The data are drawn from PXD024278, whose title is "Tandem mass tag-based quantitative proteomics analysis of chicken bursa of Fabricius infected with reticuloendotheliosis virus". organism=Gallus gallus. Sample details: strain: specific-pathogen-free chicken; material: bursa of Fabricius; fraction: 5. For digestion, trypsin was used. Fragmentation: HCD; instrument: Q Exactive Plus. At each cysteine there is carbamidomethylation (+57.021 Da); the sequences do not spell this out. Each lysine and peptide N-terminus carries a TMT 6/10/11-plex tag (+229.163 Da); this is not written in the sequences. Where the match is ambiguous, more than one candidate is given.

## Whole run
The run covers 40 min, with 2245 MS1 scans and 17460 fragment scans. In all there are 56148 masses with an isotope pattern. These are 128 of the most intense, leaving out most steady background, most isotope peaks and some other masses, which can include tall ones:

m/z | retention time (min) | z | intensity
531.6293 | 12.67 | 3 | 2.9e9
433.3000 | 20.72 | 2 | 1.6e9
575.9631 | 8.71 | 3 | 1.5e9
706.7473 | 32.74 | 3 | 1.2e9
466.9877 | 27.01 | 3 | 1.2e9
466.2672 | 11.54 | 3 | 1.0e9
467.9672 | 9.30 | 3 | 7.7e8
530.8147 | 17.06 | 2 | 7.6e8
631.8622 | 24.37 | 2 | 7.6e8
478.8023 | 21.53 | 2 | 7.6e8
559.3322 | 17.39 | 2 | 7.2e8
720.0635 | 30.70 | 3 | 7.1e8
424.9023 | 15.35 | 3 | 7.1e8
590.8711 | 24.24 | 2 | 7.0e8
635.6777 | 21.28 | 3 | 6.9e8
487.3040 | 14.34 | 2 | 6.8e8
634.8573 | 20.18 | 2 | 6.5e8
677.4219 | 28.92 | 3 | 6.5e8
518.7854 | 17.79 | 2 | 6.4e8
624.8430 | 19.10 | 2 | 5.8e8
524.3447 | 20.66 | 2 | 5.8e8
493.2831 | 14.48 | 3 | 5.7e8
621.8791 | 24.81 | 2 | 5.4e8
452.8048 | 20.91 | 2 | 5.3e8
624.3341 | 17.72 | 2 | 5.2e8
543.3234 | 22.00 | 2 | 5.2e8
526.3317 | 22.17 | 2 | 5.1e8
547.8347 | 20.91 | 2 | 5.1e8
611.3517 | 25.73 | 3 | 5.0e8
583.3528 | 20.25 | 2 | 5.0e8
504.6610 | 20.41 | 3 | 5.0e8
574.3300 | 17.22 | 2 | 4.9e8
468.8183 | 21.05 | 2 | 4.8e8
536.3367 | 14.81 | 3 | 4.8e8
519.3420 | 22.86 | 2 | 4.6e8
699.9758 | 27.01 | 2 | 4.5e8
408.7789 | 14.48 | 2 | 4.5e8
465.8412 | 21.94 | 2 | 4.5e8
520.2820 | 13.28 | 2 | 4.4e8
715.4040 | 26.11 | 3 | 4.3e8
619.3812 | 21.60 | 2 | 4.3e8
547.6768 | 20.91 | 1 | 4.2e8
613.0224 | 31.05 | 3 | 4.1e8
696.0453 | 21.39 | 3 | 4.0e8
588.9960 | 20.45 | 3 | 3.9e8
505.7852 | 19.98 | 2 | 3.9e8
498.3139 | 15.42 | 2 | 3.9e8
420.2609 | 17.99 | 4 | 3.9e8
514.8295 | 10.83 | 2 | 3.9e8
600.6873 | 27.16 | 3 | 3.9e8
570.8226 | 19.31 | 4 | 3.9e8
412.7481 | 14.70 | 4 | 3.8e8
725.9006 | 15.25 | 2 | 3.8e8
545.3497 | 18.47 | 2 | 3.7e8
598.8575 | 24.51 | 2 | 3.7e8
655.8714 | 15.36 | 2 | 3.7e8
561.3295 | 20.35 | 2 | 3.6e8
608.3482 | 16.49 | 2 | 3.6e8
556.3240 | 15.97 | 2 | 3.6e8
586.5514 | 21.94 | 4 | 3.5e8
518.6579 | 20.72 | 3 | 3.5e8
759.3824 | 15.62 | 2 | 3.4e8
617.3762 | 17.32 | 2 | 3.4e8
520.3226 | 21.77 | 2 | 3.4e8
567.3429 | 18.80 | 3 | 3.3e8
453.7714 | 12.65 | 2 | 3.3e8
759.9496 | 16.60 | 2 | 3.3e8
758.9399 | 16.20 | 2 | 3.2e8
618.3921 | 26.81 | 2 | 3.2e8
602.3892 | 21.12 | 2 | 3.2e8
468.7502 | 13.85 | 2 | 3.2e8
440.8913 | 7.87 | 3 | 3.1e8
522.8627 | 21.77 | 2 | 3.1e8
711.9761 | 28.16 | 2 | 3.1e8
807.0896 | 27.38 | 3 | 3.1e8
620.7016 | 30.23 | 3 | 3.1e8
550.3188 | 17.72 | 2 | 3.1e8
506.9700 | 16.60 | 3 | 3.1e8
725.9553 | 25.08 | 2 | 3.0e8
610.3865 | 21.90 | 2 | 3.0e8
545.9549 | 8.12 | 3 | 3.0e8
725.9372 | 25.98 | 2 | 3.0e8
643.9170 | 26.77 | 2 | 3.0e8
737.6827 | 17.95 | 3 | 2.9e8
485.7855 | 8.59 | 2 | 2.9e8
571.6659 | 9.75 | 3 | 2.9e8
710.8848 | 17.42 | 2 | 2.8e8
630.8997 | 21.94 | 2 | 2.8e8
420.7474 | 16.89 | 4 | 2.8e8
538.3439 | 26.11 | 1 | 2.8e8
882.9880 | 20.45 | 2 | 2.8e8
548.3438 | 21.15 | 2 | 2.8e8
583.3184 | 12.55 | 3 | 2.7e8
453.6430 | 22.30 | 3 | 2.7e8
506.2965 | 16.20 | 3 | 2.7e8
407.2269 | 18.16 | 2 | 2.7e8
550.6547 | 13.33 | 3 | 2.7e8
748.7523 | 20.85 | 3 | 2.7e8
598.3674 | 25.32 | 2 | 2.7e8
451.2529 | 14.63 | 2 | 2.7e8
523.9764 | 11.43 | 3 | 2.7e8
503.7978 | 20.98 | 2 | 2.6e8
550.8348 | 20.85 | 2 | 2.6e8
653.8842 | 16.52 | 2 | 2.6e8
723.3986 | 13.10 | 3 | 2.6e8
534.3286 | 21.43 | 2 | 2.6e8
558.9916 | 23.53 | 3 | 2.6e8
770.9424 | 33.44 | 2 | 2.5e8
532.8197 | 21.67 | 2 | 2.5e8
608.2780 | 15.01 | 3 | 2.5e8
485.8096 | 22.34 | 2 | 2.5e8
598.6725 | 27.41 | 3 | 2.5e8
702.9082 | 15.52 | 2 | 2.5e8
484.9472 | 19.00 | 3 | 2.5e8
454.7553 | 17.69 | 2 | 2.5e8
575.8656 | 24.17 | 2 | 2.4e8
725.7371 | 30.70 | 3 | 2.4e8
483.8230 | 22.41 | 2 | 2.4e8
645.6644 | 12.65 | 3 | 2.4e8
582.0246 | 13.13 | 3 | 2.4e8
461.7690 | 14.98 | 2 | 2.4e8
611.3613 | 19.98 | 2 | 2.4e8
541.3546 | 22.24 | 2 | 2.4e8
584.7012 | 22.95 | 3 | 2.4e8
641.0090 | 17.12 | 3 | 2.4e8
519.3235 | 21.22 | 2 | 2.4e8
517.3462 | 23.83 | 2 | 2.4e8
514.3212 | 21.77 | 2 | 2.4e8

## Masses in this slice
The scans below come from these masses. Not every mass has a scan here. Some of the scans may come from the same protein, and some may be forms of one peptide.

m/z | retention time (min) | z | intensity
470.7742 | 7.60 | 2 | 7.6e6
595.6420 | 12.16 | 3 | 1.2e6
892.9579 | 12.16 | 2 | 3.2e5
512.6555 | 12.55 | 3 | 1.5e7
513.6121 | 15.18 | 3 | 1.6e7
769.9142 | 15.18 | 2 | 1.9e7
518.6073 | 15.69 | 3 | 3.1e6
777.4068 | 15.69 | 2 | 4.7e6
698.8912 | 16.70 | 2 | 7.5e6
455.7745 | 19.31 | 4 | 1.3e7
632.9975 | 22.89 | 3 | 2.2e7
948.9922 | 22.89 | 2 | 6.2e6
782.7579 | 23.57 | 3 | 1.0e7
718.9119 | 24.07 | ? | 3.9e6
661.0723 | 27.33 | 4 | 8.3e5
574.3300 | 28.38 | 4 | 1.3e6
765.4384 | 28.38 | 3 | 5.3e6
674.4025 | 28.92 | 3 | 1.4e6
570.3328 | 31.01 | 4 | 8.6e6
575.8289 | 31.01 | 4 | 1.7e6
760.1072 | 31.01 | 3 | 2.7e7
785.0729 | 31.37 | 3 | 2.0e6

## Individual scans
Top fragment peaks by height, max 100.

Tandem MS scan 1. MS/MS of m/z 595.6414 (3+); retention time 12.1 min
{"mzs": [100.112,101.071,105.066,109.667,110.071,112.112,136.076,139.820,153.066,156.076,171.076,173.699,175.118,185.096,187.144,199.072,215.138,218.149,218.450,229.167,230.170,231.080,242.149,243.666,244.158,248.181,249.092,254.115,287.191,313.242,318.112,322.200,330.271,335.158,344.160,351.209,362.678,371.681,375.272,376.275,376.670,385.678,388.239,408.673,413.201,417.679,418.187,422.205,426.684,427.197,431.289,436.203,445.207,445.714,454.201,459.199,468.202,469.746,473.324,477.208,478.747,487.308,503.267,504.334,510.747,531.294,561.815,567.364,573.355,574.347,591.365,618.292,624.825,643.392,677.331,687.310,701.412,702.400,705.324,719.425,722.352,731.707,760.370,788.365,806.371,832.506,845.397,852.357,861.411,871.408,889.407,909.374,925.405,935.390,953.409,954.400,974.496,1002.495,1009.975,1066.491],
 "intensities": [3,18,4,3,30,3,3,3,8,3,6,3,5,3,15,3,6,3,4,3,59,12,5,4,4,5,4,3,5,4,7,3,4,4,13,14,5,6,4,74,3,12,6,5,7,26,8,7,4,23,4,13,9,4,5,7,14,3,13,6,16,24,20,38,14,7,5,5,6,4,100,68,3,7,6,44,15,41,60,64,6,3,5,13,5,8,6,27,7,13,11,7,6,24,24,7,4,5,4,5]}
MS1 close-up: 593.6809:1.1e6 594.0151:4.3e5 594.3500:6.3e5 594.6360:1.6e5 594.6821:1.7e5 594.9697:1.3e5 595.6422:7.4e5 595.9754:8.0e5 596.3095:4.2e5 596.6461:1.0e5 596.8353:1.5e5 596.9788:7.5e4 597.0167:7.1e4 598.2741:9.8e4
Candidate: GTDDSM(+15.99)TLQSQK, probability 99%
From: Histone deacetylase complex subunit SAP18 (chSAP18, Q90ZH5)
Ion assignments: 376.275 = y1; 504.334 = y2; 591.365 = y3; 719.425 = y4; 832.506 = y5; 287.191 = b1; 388.239 = b2; 503.267 = b3; 618.292 = b4; 705.324 = b5; 852.357 = b6; 953.409 = b7; 1066.491 = b8; 487.308 = y2-NH3; 244.158 = y2-NH3^2; 573.355 = y3-H2O; 701.412 = y4-H2O; 702.400 = y4-NH3; 351.209 = y4-H2O^2; 687.310 = b5-H2O; 788.365 = b6-CH4SO; 889.407 = b7-CH4SO; 935.390 = b7-H2O; 1002.495 = b8-CH4SO; 677.331 = a5; 187.144 = internal TL-CO; 215.138 = internal TL; 231.080 = internal M(+15.99)T-H2O; 242.149 = internal LQ; 249.092 = internal M(+15.99)T; 101.071 = Q immonium; 230.170 = tag ion

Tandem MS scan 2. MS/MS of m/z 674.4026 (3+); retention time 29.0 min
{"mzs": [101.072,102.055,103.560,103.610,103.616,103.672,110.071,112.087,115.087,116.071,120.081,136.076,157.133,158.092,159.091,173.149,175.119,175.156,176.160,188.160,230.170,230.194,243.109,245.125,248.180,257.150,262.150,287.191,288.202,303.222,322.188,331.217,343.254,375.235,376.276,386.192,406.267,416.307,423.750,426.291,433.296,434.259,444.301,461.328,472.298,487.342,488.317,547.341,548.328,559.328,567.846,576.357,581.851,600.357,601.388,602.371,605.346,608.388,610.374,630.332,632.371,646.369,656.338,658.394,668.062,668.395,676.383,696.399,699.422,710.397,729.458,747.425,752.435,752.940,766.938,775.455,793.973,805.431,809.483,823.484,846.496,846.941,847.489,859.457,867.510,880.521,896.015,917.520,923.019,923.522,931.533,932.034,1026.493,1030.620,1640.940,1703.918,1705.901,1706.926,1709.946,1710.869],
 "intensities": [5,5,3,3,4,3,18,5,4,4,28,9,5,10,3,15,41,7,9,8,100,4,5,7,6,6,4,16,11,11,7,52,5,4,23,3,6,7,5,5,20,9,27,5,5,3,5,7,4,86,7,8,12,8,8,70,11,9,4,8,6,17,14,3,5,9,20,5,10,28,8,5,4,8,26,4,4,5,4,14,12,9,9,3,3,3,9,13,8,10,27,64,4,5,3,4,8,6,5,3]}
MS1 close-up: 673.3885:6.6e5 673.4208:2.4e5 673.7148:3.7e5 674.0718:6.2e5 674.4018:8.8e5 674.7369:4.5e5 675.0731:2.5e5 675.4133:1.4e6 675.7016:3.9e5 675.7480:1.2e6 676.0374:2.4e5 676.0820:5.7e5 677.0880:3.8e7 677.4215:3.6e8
Candidate: GFLEEKEQLLLSR as its M+1 isotope, probability 99%
From: Tripartite motif protein 7 (TRIM7.2, A5HUJ4)
Ion assignments: 175.119 = y1; 262.150 = y2; 375.235 = y3; 488.317 = y4; 729.458 = y6; 608.388 = y8^2; 793.973 = y11^2; 867.510 = y12^2; 287.191 = b1; 434.259 = b2; 547.341 = b3; 676.383 = b4; 805.431 = b5; 581.851 = b6^2; 646.369 = b7^2; 710.397 = b8^2; 766.938 = b9^2; 823.484 = b10^2; 923.522 = b12^2; 158.092 = y1-NH3; 245.125 = y2-NH3; 406.267 = a2; 668.062 = precursor-H2O^3; 668.395 = precursor-NH3^3; 101.072 = Q immonium; 102.055 = E immonium; 112.087 = R-NH3 immonium; 120.081 = F immonium; 230.170 = tag ion

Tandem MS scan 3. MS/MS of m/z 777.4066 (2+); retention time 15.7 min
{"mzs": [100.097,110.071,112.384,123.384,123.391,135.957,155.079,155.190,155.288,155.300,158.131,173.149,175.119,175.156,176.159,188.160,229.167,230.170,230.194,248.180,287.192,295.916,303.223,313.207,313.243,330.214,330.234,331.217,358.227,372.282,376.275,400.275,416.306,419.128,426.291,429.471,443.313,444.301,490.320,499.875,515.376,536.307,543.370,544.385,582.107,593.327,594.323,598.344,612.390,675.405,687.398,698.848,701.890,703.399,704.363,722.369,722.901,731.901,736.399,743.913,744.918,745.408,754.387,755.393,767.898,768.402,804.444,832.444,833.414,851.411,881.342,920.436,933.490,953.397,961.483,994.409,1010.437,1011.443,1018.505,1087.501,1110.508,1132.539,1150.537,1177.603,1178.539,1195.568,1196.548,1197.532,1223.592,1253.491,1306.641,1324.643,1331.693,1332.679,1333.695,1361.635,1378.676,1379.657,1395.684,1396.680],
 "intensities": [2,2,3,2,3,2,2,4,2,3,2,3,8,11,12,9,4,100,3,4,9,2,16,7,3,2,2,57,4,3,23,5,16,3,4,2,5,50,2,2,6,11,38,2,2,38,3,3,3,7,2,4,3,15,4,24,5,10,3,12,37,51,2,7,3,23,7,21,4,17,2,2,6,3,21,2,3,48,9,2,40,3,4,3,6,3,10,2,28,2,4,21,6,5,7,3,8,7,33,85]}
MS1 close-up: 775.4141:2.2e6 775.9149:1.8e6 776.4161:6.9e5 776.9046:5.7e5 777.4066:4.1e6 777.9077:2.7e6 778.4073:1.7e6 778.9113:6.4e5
Candidate: TIVCEEGCK, probability 99%
From: Sphingomyelin phosphodiesterase acid like 3A (SMPDL3A, A0A8V0YFT3)
Ion assignments: 376.275 = y1; 536.307 = y2; 593.327 = y3; 722.369 = y4; 851.411 = y5; 1011.443 = y6; 1110.508 = y7; 1223.592 = y8; 331.217 = b1; 444.301 = b2; 543.370 = b3; 703.399 = b4; 832.444 = b5; 961.483 = b6; 1018.505 = b7; 1178.539 = b8; 704.363 = y4-H2O; 994.409 = y6-NH3; 426.291 = b2-H2O; 303.223 = a1; 416.306 = a2; 515.376 = a3; 675.405 = a4; 804.444 = a5; 933.490 = a6; 1150.537 = a8; 768.402 = precursor-H2O^2; 230.170 = tag ion

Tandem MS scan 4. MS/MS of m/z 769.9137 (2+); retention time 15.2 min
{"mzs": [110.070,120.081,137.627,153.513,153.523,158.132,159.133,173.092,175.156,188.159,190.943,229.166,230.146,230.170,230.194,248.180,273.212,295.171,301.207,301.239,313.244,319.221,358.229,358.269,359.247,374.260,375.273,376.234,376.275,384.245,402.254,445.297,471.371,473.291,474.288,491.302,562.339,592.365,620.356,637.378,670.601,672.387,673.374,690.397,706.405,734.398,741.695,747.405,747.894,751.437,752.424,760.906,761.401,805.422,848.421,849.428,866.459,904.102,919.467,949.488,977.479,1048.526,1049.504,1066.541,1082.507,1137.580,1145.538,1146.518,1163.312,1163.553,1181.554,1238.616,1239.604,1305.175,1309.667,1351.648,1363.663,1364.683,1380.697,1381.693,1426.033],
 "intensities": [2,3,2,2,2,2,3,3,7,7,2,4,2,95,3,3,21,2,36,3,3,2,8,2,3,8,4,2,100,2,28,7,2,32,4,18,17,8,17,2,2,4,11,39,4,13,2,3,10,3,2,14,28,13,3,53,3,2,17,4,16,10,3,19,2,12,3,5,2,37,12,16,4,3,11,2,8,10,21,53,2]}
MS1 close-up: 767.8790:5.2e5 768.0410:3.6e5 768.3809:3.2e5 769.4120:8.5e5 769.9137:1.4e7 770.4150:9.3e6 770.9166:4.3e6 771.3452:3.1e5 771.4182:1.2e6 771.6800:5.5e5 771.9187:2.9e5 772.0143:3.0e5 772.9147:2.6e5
Candidate: ATAFNDQADK, probability 99%
From: Replication protein A 70 kDa DNA-binding subunit (RPA1, Q5ZJJ2)
Ion assignments: 376.275 = y1; 491.302 = y2; 562.339 = y3; 690.397 = y4; 805.422 = y5; 919.467 = y6; 1066.541 = y7; 1137.580 = y8; 1238.616 = y9; 301.207 = b1; 402.254 = b2; 473.291 = b3; 620.356 = b4; 734.398 = b5; 849.428 = b6; 977.479 = b7; 1048.526 = b8; 1163.553 = b9; 359.247 = y1-NH3; 672.387 = y4-H2O; 673.374 = y4-NH3; 1049.504 = y7-NH3; 384.245 = b2-H2O; 1145.538 = b9-H2O; 1146.518 = b9-NH3; 273.212 = a1; 374.260 = a2; 445.297 = a3; 592.365 = a4; 706.405 = a5; 949.488 = a7; 760.906 = precursor-H2O^2; 761.401 = precursor-NH3^2; 173.092 = internal TA; 120.081 = F immonium; 230.170 = tag ion

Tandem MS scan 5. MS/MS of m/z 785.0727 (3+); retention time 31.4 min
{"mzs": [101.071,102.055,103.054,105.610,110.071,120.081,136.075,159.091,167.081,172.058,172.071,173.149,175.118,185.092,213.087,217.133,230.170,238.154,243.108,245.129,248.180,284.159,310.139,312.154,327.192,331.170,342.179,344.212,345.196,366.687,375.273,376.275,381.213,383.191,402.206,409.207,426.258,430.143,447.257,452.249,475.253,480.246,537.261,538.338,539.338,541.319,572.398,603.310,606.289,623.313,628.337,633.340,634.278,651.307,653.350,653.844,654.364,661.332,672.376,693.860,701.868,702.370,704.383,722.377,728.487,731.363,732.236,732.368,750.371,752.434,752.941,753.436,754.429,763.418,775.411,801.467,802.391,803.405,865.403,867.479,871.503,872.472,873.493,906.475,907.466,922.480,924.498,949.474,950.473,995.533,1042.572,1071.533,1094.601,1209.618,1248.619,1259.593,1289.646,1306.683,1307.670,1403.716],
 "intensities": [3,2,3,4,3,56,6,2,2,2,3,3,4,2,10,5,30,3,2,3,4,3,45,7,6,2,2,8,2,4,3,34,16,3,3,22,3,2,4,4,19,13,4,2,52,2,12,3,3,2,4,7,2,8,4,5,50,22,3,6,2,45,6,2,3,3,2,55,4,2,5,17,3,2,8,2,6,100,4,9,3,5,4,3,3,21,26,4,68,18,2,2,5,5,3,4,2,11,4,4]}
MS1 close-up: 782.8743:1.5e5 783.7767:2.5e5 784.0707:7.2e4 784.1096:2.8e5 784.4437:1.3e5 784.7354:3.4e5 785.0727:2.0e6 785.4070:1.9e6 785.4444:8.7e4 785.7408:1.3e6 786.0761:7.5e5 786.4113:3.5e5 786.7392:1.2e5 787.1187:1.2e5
Candidate: NMWAAFPPDVAGNVDYK, probability 99%
From: Myosin regulatory light chain 11 (MYL11, P02609)
Ion assignments: 376.275 = y1; 539.338 = y2; 654.364 = y3; 753.436 = y4; 867.479 = y5; 924.498 = y6; 995.533 = y7; 1094.601 = y8; 1209.618 = y9; 1306.683 = y10; 653.844 = y10^2; 702.370 = y11^2; 344.212 = b1; 475.253 = b2; 661.332 = b3; 732.368 = b4; 803.405 = b5; 950.473 = b6; 907.466 = y6-NH3; 1289.646 = y10-NH3; 693.860 = y11-NH3^2; 447.257 = a2; 633.340 = a3; 775.411 = a5; 922.480 = a6; 172.071 = internal GN; 185.092 = internal PD-CO; 213.087 = internal PD; 217.133 = internal FP-CO; 243.108 = internal AGN; 245.129 = internal FP; 310.139 = internal PPD; 312.154 = internal PDV; 342.179 = internal FPP; 383.191 = internal PDVA; 409.207 = internal PPDV; 480.246 = internal PPDVA; 120.081 = F immonium; 136.075 = Y immonium; 159.091 = W immonium; 230.170 = tag ion

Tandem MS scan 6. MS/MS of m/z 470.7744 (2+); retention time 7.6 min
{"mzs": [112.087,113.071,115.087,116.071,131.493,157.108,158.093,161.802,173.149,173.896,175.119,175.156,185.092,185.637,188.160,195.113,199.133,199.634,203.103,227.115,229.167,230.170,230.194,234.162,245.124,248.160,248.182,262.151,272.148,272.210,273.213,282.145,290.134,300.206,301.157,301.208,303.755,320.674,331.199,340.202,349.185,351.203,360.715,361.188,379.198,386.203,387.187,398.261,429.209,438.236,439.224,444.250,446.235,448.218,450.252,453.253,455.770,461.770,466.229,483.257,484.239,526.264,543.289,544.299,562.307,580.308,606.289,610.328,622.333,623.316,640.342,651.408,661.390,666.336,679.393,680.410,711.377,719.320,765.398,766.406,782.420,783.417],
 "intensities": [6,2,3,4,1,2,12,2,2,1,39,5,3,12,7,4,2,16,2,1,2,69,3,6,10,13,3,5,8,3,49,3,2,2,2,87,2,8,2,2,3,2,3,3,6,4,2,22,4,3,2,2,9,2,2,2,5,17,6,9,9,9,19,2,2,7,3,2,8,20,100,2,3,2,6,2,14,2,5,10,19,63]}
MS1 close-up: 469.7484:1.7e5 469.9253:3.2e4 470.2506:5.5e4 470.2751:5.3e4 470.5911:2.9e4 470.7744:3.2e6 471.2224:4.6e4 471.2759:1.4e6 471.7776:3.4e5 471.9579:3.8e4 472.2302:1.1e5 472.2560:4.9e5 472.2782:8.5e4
Candidate: APPPSSR, probability 90%
From: Histone deacetylase complex subunit SAP18 (chSAP18, Q90ZH5)
Ion assignments: 175.119 = y1; 262.151 = y2; 349.185 = y3; 446.235 = y4; 543.289 = y5; 272.148 = y5^2; 640.342 = y6; 320.674 = y6^2; 301.208 = b1; 398.261 = b2; 679.393 = b5; 157.108 = y1-H2O; 158.093 = y1-NH3; 245.124 = y2-NH3; 429.209 = y4-NH3; 526.264 = y5-NH3; 622.333 = y6-H2O; 623.316 = y6-NH3; 661.390 = b5-H2O; 273.213 = a1; 651.408 = a5; 461.770 = precursor-H2O^2; 185.092 = internal PS; 195.113 = internal PP; 282.145 = internal PPS; 379.198 = internal PPPS; 466.229 = internal PPPSS; 112.087 = R-NH3 immonium; 230.170 = tag ion

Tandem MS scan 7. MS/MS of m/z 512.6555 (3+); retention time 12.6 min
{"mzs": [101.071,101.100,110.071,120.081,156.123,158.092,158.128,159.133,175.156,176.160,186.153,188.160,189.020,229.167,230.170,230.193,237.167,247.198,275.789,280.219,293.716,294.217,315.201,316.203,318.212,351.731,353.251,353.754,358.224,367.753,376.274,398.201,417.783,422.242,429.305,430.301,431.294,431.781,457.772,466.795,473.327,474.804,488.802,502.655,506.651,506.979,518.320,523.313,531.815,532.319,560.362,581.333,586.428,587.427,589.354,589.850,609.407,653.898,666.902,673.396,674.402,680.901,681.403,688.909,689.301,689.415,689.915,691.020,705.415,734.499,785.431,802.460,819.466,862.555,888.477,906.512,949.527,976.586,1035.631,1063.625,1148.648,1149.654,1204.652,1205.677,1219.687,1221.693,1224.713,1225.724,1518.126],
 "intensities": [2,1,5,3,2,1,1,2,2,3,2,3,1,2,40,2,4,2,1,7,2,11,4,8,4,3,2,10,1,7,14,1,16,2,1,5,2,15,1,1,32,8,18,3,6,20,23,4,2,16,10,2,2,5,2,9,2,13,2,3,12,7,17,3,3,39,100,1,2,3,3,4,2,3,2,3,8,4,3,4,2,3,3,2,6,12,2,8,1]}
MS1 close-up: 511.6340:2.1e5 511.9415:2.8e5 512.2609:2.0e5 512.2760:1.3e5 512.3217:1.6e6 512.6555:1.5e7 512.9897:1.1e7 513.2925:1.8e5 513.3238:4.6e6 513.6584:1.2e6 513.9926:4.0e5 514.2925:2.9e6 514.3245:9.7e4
Candidate: KFQNSPK, probability 99%
From: Copine-3 (CPNE3, A0A8V0YMC1)
Ion assignments: 376.274 = y1; 473.327 = y2; 237.167 = y2^2; 560.362 = y3; 674.402 = y4; 802.460 = y5; 949.527 = y6; 587.427 = b1; 294.217 = b1^2; 734.499 = b2; 367.753 = b2^2; 862.555 = b3; 431.781 = b3^2; 488.802 = b4^2; 1063.625 = b5; 532.319 = b5^2; 785.431 = y5-NH3; 523.313 = b5-H2O^2; 1035.631 = a5; 506.651 = precursor-H2O^3; 506.979 = precursor-NH3^3; 101.071 = Q immonium; 120.081 = F immonium; 230.170 = tag ion

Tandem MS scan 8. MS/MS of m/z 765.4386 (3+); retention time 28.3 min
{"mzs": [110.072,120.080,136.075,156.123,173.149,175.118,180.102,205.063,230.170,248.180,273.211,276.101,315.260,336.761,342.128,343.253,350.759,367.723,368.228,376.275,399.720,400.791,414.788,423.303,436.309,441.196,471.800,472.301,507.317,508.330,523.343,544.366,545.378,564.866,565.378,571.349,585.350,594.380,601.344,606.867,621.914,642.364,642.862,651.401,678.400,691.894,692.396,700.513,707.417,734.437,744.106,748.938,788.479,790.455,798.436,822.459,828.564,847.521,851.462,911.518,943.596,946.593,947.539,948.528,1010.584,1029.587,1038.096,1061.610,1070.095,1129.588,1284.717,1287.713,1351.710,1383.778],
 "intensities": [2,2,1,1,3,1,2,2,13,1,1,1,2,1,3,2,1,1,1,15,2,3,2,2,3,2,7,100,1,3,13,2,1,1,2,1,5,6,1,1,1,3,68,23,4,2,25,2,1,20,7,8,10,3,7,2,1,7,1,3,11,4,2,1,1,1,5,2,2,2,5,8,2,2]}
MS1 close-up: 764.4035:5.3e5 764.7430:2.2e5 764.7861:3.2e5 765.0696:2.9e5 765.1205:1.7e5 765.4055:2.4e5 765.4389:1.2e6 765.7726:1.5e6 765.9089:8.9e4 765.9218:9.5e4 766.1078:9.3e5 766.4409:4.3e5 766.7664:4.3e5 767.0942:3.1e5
Candidate: LKGADPEDVIM(+15.99)GAFK, probability 99%
From: Myosin regulatory light chain 11 (MYL11, P02609)
Ion assignments: 376.275 = y1; 523.343 = y2; 594.380 = y3; 651.401 = y4; 798.436 = y5; 399.720 = y5^2; 911.518 = y6; 1010.584 = y7; 1351.710 = y10; 343.253 = b1; 700.513 = b2; 350.759 = b2^2; 828.564 = b4; 414.788 = b4^2; 943.596 = b5; 472.301 = b5^2; 585.350 = b7^2; 1284.717 = b8; 642.862 = b8^2; 1383.778 = b9; 692.396 = b9^2; 748.938 = b10^2; 822.459 = b11^2; 734.437 = y5-CH4SO; 367.723 = y5-CH4SO^2; 847.521 = y6-CH4SO; 946.593 = y7-CH4SO; 1061.610 = y8-CH4SO; 1287.713 = y10-CH4SO; 315.260 = a1; 744.106 = precursor-CH4SO^3; 205.063 = internal M(+15.99)G; 276.101 = internal M(+15.99)GA; 342.128 = internal DPE; 441.196 = internal PEDV; 120.080 = F immonium; 230.170 = tag ion

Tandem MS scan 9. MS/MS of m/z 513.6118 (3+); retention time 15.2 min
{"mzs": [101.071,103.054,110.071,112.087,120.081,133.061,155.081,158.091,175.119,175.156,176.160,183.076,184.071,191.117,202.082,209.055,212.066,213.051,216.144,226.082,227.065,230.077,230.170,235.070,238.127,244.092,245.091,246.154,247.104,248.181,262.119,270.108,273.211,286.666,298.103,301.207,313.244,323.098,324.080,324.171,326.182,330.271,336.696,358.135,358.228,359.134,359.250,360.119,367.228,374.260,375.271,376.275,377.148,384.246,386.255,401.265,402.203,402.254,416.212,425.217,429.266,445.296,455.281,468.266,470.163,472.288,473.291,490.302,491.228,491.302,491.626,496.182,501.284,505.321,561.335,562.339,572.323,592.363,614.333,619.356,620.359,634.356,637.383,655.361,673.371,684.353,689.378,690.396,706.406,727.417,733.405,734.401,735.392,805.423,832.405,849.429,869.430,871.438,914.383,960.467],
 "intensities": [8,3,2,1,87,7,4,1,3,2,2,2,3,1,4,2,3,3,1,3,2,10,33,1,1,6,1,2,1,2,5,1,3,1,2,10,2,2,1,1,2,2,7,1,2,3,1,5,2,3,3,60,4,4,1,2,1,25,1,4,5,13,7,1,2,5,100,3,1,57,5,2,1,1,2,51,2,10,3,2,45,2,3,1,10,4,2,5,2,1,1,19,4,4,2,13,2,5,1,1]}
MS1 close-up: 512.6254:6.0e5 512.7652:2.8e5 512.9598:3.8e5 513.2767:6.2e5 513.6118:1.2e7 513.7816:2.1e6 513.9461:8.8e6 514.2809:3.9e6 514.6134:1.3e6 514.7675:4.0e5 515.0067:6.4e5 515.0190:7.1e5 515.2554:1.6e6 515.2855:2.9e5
Same neutral mass as scan 4, at another charge and at about the same time. Recurring here: that scan's b4, b5, b6, y1, y2, y3, y4 and y5.
Candidate: ATAFNDQADK, probability 99%
From: Replication protein A 70 kDa DNA-binding subunit (RPA1, Q5ZJJ2)
Ion assignments: 376.275 = y1; 491.302 = y2; 246.154 = y2^2; 562.339 = y3; 690.396 = y4; 805.423 = y5; 301.207 = b1; 402.254 = b2; 473.291 = b3; 620.359 = b4; 734.401 = b5; 849.429 = b6; 359.250 = y1-NH3; 673.371 = y4-NH3; 336.696 = y4-H2O^2; 384.246 = b2-H2O; 455.281 = b3-H2O; 832.405 = b6-NH3; 960.467 = b7-NH3; 273.211 = a1; 374.260 = a2; 445.296 = a3; 592.363 = a4; 706.406 = a5; 202.082 = internal ND-CO; 230.077 = internal ND; 244.092 = internal DQ; 262.119 = internal FN; 358.135 = internal NDQ; 101.071 = Q immonium; 120.081 = F immonium; 230.170 = tag ion

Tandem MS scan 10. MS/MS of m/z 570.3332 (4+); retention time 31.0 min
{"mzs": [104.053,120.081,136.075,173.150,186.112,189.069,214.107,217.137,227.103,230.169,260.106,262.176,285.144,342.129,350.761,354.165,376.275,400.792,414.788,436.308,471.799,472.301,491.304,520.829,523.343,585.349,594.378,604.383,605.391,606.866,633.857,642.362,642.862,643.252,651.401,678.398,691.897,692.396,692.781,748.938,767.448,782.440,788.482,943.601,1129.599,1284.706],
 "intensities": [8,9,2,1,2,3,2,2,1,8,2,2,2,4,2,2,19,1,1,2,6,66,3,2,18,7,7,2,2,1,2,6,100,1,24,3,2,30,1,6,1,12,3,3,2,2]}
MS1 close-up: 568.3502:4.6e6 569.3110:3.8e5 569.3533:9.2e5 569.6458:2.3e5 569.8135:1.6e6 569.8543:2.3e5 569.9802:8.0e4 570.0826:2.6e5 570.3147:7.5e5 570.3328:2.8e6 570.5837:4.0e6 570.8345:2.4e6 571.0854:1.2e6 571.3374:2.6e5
Against scan 8, this peptide measures about 15.99 Da lighter. Recurring here: that scan's b8, b8^2, b9^2, b10^2, y1, y2, y3 and y4. Shifted by that mass: scan 8's y5 to 782.440.
Candidate: LKGADPEDVIMGAFK, probability 99%
From: Myosin regulatory light chain 11 (MYL11, P02609)
Ion assignments: 376.275 = y1; 523.343 = y2; 262.176 = y2^2; 594.378 = y3; 651.401 = y4; 782.440 = y5; 350.761 = b2^2; 414.788 = b4^2; 943.601 = b5; 472.301 = b5^2; 520.829 = b6^2; 585.349 = b7^2; 1284.706 = b8; 642.862 = b8^2; 692.396 = b9^2; 748.938 = b10^2; 633.857 = b8-H2O^2; 189.069 = internal MG; 227.103 = internal PE; 260.106 = internal MGA; 342.129 = internal DPE; 104.053 = M immonium; 120.081 = F immonium; 230.169 = tag ion

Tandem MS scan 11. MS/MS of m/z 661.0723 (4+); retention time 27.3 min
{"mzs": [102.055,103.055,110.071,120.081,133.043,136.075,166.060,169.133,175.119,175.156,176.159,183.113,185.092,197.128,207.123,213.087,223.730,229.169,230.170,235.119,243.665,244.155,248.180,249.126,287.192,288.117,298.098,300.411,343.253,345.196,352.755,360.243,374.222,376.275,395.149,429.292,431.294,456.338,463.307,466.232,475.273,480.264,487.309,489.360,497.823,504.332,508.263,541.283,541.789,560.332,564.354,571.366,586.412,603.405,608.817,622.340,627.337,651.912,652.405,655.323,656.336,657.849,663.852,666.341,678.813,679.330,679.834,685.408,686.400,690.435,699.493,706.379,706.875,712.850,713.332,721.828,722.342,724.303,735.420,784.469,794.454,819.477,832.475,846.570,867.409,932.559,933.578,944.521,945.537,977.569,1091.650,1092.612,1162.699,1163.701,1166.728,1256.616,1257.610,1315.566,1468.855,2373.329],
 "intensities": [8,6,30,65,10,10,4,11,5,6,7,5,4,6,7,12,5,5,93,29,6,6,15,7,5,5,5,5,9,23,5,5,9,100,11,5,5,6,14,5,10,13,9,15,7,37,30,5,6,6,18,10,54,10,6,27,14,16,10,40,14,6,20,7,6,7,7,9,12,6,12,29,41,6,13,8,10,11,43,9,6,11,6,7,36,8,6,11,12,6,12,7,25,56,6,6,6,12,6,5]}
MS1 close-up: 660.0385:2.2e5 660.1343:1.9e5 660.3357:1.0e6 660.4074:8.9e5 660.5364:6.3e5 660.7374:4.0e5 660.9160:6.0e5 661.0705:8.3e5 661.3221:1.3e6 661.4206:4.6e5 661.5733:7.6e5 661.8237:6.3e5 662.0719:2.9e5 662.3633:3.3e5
Candidate: DYFPDFEGDPHCLTDVQK, probability 99%
From: G protein subunit alpha 13 (GNA13, A0A1D5PQE8)
Ion assignments: 376.275 = y1; 504.332 = y2; 603.405 = y3; 819.477 = y5; 932.559 = y6; 663.852 = y9^2; 345.196 = b1; 508.263 = b2; 655.323 = b3; 867.409 = b5; 1315.566 = b9; 487.309 = y2-NH3; 244.155 = y2-NH3^2; 712.850 = y10-NH3^2; 480.264 = a2; 627.337 = a3; 395.149 = internal PHC; 724.303 = internal PHCLTD; 102.055 = E immonium; 110.071 = H immonium; 120.081 = F immonium; 133.043 = C(cam) immonium; 136.075 = Y immonium; 230.170 = tag ion

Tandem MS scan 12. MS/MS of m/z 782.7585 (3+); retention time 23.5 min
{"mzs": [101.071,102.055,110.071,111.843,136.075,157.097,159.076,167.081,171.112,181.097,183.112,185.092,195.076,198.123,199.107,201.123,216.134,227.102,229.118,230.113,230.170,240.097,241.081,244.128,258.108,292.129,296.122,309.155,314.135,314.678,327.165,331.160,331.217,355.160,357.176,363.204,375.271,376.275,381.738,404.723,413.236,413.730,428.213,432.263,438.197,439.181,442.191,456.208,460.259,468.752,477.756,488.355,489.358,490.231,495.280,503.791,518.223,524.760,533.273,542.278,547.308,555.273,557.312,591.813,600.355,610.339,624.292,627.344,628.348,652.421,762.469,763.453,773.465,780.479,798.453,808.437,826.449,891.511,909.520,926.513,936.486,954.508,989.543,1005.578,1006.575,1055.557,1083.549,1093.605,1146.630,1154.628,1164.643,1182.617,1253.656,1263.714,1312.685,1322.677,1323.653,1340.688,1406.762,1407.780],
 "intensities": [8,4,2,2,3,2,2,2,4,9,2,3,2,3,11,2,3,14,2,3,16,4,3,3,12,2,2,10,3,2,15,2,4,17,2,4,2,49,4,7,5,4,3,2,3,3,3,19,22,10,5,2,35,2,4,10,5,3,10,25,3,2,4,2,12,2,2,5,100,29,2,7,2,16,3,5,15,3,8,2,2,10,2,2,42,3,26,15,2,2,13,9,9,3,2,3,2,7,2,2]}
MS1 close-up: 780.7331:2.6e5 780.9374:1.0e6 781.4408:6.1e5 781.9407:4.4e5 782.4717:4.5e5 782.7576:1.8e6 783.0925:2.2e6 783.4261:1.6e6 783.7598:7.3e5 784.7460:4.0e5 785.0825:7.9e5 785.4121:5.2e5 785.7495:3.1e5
Candidate: TEPAPTQEVASPEQYIK, probability 99%
From: Eukaryotic translation initiation factor 4E (EIF4E, A0A8V0XMZ0)
Ion assignments: 376.275 = y1; 489.358 = y2; 652.421 = y3; 780.479 = y4; 909.520 = y5; 1006.575 = y6; 503.791 = y6^2; 1093.605 = y7; 547.308 = y7^2; 1164.643 = y8; 1263.714 = y9; 331.217 = b1; 460.259 = b2; 557.312 = b3; 628.348 = b4; 826.449 = b6; 954.508 = b7; 1083.549 = b8; 1182.617 = b9; 1253.656 = b10; 1340.688 = b11; 762.469 = y4-H2O; 763.453 = y4-NH3; 891.511 = y5-H2O; 989.543 = y6-NH3; 495.280 = y6-NH3^2; 1146.630 = y8-H2O; 610.339 = b4-H2O; 808.437 = b6-H2O; 1322.677 = b11-H2O; 1323.653 = b11-NH3; 432.263 = a2; 600.355 = a4; 798.453 = a6; 926.513 = a7; 1055.557 = a8; 1154.628 = a9; 1312.685 = a11; 157.097 = internal SP-CO; 159.076 = internal AS; 167.081 = internal SP-H2O; 171.112 = internal VA; 181.097 = internal PT-H2O; 185.092 = internal SP; 199.107 = internal PT; 201.123 = internal EV-CO; 227.102 = internal EP; 229.118 = internal EV; 230.113 = internal TQ; 240.097 = internal QE-H2O; 258.108 = internal QE; 292.129 = internal QY; 296.122 = internal SPE-H2O; 309.155 = internal PTQ-H2O; 314.135 = internal SPE; 327.165 = internal PTQ; 355.160 = internal PEQ; 357.176 = internal QEV; 428.213 = internal QEVA; 442.191 = internal SPEQ; 456.208 = internal PTQE; 518.223 = internal PEQY; 555.273 = internal PTQEV; 624.292 = internal PAPTQE; 101.071 = Q immonium; 102.055 = E immonium; 136.075 = Y immonium; 230.170 = tag ion

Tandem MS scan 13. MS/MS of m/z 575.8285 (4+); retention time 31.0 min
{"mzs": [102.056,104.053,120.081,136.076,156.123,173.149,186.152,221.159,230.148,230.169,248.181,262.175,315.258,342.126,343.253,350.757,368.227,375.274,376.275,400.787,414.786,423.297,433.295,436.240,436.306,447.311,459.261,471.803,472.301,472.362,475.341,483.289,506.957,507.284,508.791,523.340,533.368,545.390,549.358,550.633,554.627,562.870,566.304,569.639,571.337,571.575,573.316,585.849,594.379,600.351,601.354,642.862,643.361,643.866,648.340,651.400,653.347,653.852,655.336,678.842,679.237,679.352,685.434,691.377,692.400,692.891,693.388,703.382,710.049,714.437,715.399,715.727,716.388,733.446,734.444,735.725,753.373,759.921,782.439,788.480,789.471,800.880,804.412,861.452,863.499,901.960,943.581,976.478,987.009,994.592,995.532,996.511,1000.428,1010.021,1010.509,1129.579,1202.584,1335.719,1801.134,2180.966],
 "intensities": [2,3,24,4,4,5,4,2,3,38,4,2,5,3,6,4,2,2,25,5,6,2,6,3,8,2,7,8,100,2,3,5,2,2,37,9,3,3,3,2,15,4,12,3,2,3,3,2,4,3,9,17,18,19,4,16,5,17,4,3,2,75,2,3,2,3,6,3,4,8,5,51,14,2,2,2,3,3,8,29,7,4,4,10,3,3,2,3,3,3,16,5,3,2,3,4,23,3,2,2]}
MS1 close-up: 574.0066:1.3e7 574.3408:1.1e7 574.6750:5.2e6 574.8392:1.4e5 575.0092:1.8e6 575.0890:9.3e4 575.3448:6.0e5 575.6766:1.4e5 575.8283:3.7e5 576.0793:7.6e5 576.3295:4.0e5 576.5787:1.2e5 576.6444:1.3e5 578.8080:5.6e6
Relative to scan 10, this peptide measures about 21.98 Da heavier. Shared peaks include that scan's b5, b5^2, y1, y2, y2^2, y3, y4 and y5. Shifted by that mass, divided by the ion's charge: that scan's b8^2 to 653.852, b9^2 to 703.382, b10^2 to 759.921.
Candidate: LKGADPEDVIMGAFK with a sodium ion in place of a proton (+21.982 Da) (unlocalised), probability 90%
From: Myosin regulatory light chain 11 (MYL11, P02609)
Ion assignments: 376.275 = y1; 523.340 = y2; 262.175 = y2^2; 594.379 = y3; 651.400 = y4; 782.439 = y5; 994.592 = y7; 566.304 = y8^2; 679.352 = y10^2; 653.347 = y14^3; 343.253 = b1; 350.757 = b2^2; 414.786 = b4^2; 943.581 = b5; 472.301 = b5^2; 653.852 = b8^2; 703.382 = b9^2; 759.921 = b10^2; 315.258 = a1; 571.575 = precursor-NH3^4; 342.126 = internal DPE; 102.056 = E immonium; 104.053 = M immonium; 120.081 = F immonium; 230.169 = tag ion

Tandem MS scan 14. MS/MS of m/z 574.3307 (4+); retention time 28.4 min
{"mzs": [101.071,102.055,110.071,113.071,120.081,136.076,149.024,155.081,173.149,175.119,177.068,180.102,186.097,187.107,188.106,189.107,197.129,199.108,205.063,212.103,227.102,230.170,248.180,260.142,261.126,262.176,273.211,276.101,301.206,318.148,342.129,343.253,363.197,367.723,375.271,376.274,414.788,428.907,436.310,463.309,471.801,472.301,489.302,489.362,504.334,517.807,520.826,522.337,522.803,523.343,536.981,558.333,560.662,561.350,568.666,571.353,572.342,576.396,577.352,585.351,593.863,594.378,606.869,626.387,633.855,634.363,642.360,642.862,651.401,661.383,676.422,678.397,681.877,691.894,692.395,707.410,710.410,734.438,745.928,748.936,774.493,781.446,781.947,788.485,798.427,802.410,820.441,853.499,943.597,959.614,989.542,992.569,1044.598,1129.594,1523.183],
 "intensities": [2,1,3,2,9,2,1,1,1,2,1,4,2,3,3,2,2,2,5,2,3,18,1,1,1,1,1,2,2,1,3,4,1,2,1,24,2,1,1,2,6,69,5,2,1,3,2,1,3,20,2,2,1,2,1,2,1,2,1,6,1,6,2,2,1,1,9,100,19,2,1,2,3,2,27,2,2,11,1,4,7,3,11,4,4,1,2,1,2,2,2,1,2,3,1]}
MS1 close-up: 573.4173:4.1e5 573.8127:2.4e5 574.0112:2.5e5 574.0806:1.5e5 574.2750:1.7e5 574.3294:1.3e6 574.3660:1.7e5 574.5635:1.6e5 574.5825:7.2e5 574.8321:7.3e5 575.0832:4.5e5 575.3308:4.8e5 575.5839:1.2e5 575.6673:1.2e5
Same neutral mass as scan 8, at another charge and at about the same time. Recurring here: scan 8's b7^2, b8^2, b9^2, b10^2, y1, y2, y3 and y4.
Candidate: LKGADPEDVIM(+15.99)GAFK, probability 99%
From: Myosin regulatory light chain 11 (MYL11, P02609)
Ion assignments: 376.274 = y1; 523.343 = y2; 262.176 = y2^2; 594.378 = y3; 651.401 = y4; 343.253 = b1; 414.788 = b4^2; 943.597 = b5; 472.301 = b5^2; 520.826 = b6^2; 585.351 = b7^2; 642.862 = b8^2; 692.395 = b9^2; 748.936 = b10^2; 577.352 = y3-NH3; 734.438 = y5-CH4SO; 633.855 = b8-H2O^2; 558.333 = precursor-CH4SO^4; 177.068 = internal M(+15.99)G-CO; 199.108 = internal PE-CO; 205.063 = internal M(+15.99)G; 227.102 = internal PE; 261.126 = internal IM(+15.99); 276.101 = internal M(+15.99)GA; 318.148 = internal IM(+15.99)G; 342.129 = internal DPE; 102.055 = E immonium; 120.081 = F immonium; 230.170 = tag ion

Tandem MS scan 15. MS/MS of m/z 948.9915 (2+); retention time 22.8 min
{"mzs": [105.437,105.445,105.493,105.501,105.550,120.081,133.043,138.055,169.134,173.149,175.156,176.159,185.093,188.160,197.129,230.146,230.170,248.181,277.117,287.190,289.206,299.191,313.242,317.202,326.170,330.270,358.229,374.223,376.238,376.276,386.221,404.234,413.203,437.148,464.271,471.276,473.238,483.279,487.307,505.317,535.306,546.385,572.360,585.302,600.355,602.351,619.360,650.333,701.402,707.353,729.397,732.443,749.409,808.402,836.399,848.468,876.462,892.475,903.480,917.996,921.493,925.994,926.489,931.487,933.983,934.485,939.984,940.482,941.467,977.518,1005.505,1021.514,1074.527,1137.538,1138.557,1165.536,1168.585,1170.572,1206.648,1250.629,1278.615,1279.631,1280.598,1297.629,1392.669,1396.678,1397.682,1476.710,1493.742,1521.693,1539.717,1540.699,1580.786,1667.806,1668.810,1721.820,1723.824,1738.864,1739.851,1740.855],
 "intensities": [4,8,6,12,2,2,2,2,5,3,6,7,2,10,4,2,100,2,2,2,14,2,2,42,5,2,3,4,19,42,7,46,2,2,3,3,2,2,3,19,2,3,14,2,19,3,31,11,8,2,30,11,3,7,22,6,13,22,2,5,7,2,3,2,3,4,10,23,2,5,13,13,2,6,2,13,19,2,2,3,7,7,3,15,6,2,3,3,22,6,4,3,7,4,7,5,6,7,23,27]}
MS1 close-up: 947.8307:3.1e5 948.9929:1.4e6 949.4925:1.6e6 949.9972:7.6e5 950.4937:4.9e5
Candidate: SSPVEFECINEK, probability 99%
From: Copine-3 (CPNE3, A0A8V0YMC1)
Ion assignments: 376.276 = y1; 505.317 = y2; 619.360 = y3; 732.443 = y4; 892.475 = y5; 1021.514 = y6; 1168.585 = y7; 1297.629 = y8; 1493.742 = y10; 1580.786 = y11; 317.202 = b1; 404.234 = b2; 600.355 = b4; 729.397 = b5; 876.462 = b6; 1005.505 = b7; 1165.536 = b8; 1278.615 = b9; 1392.669 = b10; 1521.693 = b11; 487.307 = y2-H2O; 1280.598 = y8-NH3; 1476.710 = y10-NH3; 386.221 = b2-H2O; 483.279 = b3-H2O; 289.206 = a1; 376.238 = a2; 572.360 = a4; 701.402 = a5; 848.468 = a6; 977.518 = a7; 1137.538 = a8; 1250.629 = a9; 939.984 = precursor-H2O^2; 940.482 = precursor-NH3^2; 169.134 = internal PV-CO; 185.093 = internal SP; 197.129 = internal PV; 277.117 = internal EF; 326.170 = internal PVE; 413.203 = internal SPVE; 437.148 = internal FEC; 473.238 = internal PVEF; 120.081 = F immonium; 133.043 = C(cam) immonium; 230.170 = tag ion

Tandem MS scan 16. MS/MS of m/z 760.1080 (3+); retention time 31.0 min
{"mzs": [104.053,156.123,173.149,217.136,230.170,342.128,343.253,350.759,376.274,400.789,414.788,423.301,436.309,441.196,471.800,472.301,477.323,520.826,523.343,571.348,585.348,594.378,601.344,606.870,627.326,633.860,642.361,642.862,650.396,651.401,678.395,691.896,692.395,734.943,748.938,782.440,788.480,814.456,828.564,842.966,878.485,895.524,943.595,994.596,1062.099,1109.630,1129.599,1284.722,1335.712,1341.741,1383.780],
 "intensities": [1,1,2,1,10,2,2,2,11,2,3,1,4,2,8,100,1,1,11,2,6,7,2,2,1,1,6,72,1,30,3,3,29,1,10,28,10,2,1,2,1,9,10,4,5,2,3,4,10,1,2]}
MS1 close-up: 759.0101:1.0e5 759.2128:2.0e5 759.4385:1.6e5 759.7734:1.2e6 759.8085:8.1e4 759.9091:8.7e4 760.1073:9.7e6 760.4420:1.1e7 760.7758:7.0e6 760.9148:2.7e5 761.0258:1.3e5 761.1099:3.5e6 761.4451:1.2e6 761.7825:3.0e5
Same neutral mass as scan 10, at another charge and at about the same time. Shared peaks include that scan's b8^2, b9^2, b10^2, y1, y2, y3, y4 and y5.
Candidate: LKGADPEDVIMGAFK, probability 99%
From: Myosin regulatory light chain 11 (MYL11, P02609)
Ion assignments: 376.274 = y1; 523.343 = y2; 594.378 = y3; 651.401 = y4; 782.440 = y5; 895.524 = y6; 994.596 = y7; 1335.712 = y10; 343.253 = b1; 350.759 = b2^2; 828.564 = b4; 414.788 = b4^2; 943.595 = b5; 472.301 = b5^2; 520.826 = b6^2; 585.348 = b7^2; 1284.722 = b8; 642.862 = b8^2; 1383.780 = b9; 692.395 = b9^2; 748.938 = b10^2; 814.456 = b11^2; 842.966 = b12^2; 878.485 = b13^2; 633.860 = b8-H2O^2; 342.128 = internal DPE; 441.196 = internal PEDV; 601.344 = internal KGAD; 104.053 = M immonium; 230.170 = tag ion

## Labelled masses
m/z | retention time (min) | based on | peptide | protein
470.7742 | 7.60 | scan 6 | APPPSSR | chSAP18
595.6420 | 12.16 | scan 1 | GTDDSM(+15.99)TLQSQK | chSAP18
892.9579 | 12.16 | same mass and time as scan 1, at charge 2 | GTDDSM(+15.99)TLQSQK | chSAP18
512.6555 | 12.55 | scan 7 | KFQNSPK | CPNE3
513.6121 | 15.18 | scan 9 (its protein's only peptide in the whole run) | ATAFNDQADK | RPA1 (rests on one peptide)
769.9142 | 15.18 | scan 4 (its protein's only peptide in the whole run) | ATAFNDQADK | RPA1 (rests on one peptide)
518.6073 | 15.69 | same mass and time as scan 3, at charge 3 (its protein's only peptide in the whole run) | TIVCEEGCK | SMPDL3A (rests on one peptide)
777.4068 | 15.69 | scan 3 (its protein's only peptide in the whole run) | TIVCEEGCK | SMPDL3A (rests on one peptide)
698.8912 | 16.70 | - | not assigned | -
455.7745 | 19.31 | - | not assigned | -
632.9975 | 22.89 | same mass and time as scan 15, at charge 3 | SSPVEFECINEK | CPNE3
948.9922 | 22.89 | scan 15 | SSPVEFECINEK | CPNE3
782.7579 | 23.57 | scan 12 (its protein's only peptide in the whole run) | TEPAPTQEVASPEQYIK | EIF4E (rests on one peptide)
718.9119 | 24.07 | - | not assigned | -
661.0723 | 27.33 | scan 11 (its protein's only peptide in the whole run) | DYFPDFEGDPHCLTDVQK | GNA13 (rests on one peptide)
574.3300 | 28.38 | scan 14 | LKGADPEDVIM(+15.99)GAFK | MYL11
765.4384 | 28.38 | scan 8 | LKGADPEDVIM(+15.99)GAFK | MYL11
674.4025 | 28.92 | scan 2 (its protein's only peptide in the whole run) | GFLEEKEQLLLSR as its M+1 isotope | TRIM7.2 (rests on one peptide)
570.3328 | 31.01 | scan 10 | LKGADPEDVIMGAFK | MYL11
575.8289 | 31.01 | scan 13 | LKGADPEDVIMGAFK and a sodium ion in place of a proton (+21.982 Da), position not fixed by the fragments | MYL11
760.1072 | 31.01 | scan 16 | LKGADPEDVIMGAFK | MYL11
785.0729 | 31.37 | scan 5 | NMWAAFPPDVAGNVDYK | MYL11

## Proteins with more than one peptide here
- Scans 1 and 6: 2 peptides of Histone deacetylase complex subunit SAP18 (chSAP18, Q90ZH5). These scans cover residues 115-126 and 143-149 of its 153 residues.
- Scans 5, 8, 10, 13, 14 and 16: 2 peptides of Myosin regulatory light chain 11 (MYL11, P02609). These scans cover residues 90-104 and 137-153 of its 168 residues.
- Scans 7 and 15: 2 peptides of Copine-3 (CPNE3, A0A8V0YMC1). These scans cover residues 242-253 and 494-500 of its 539 residues.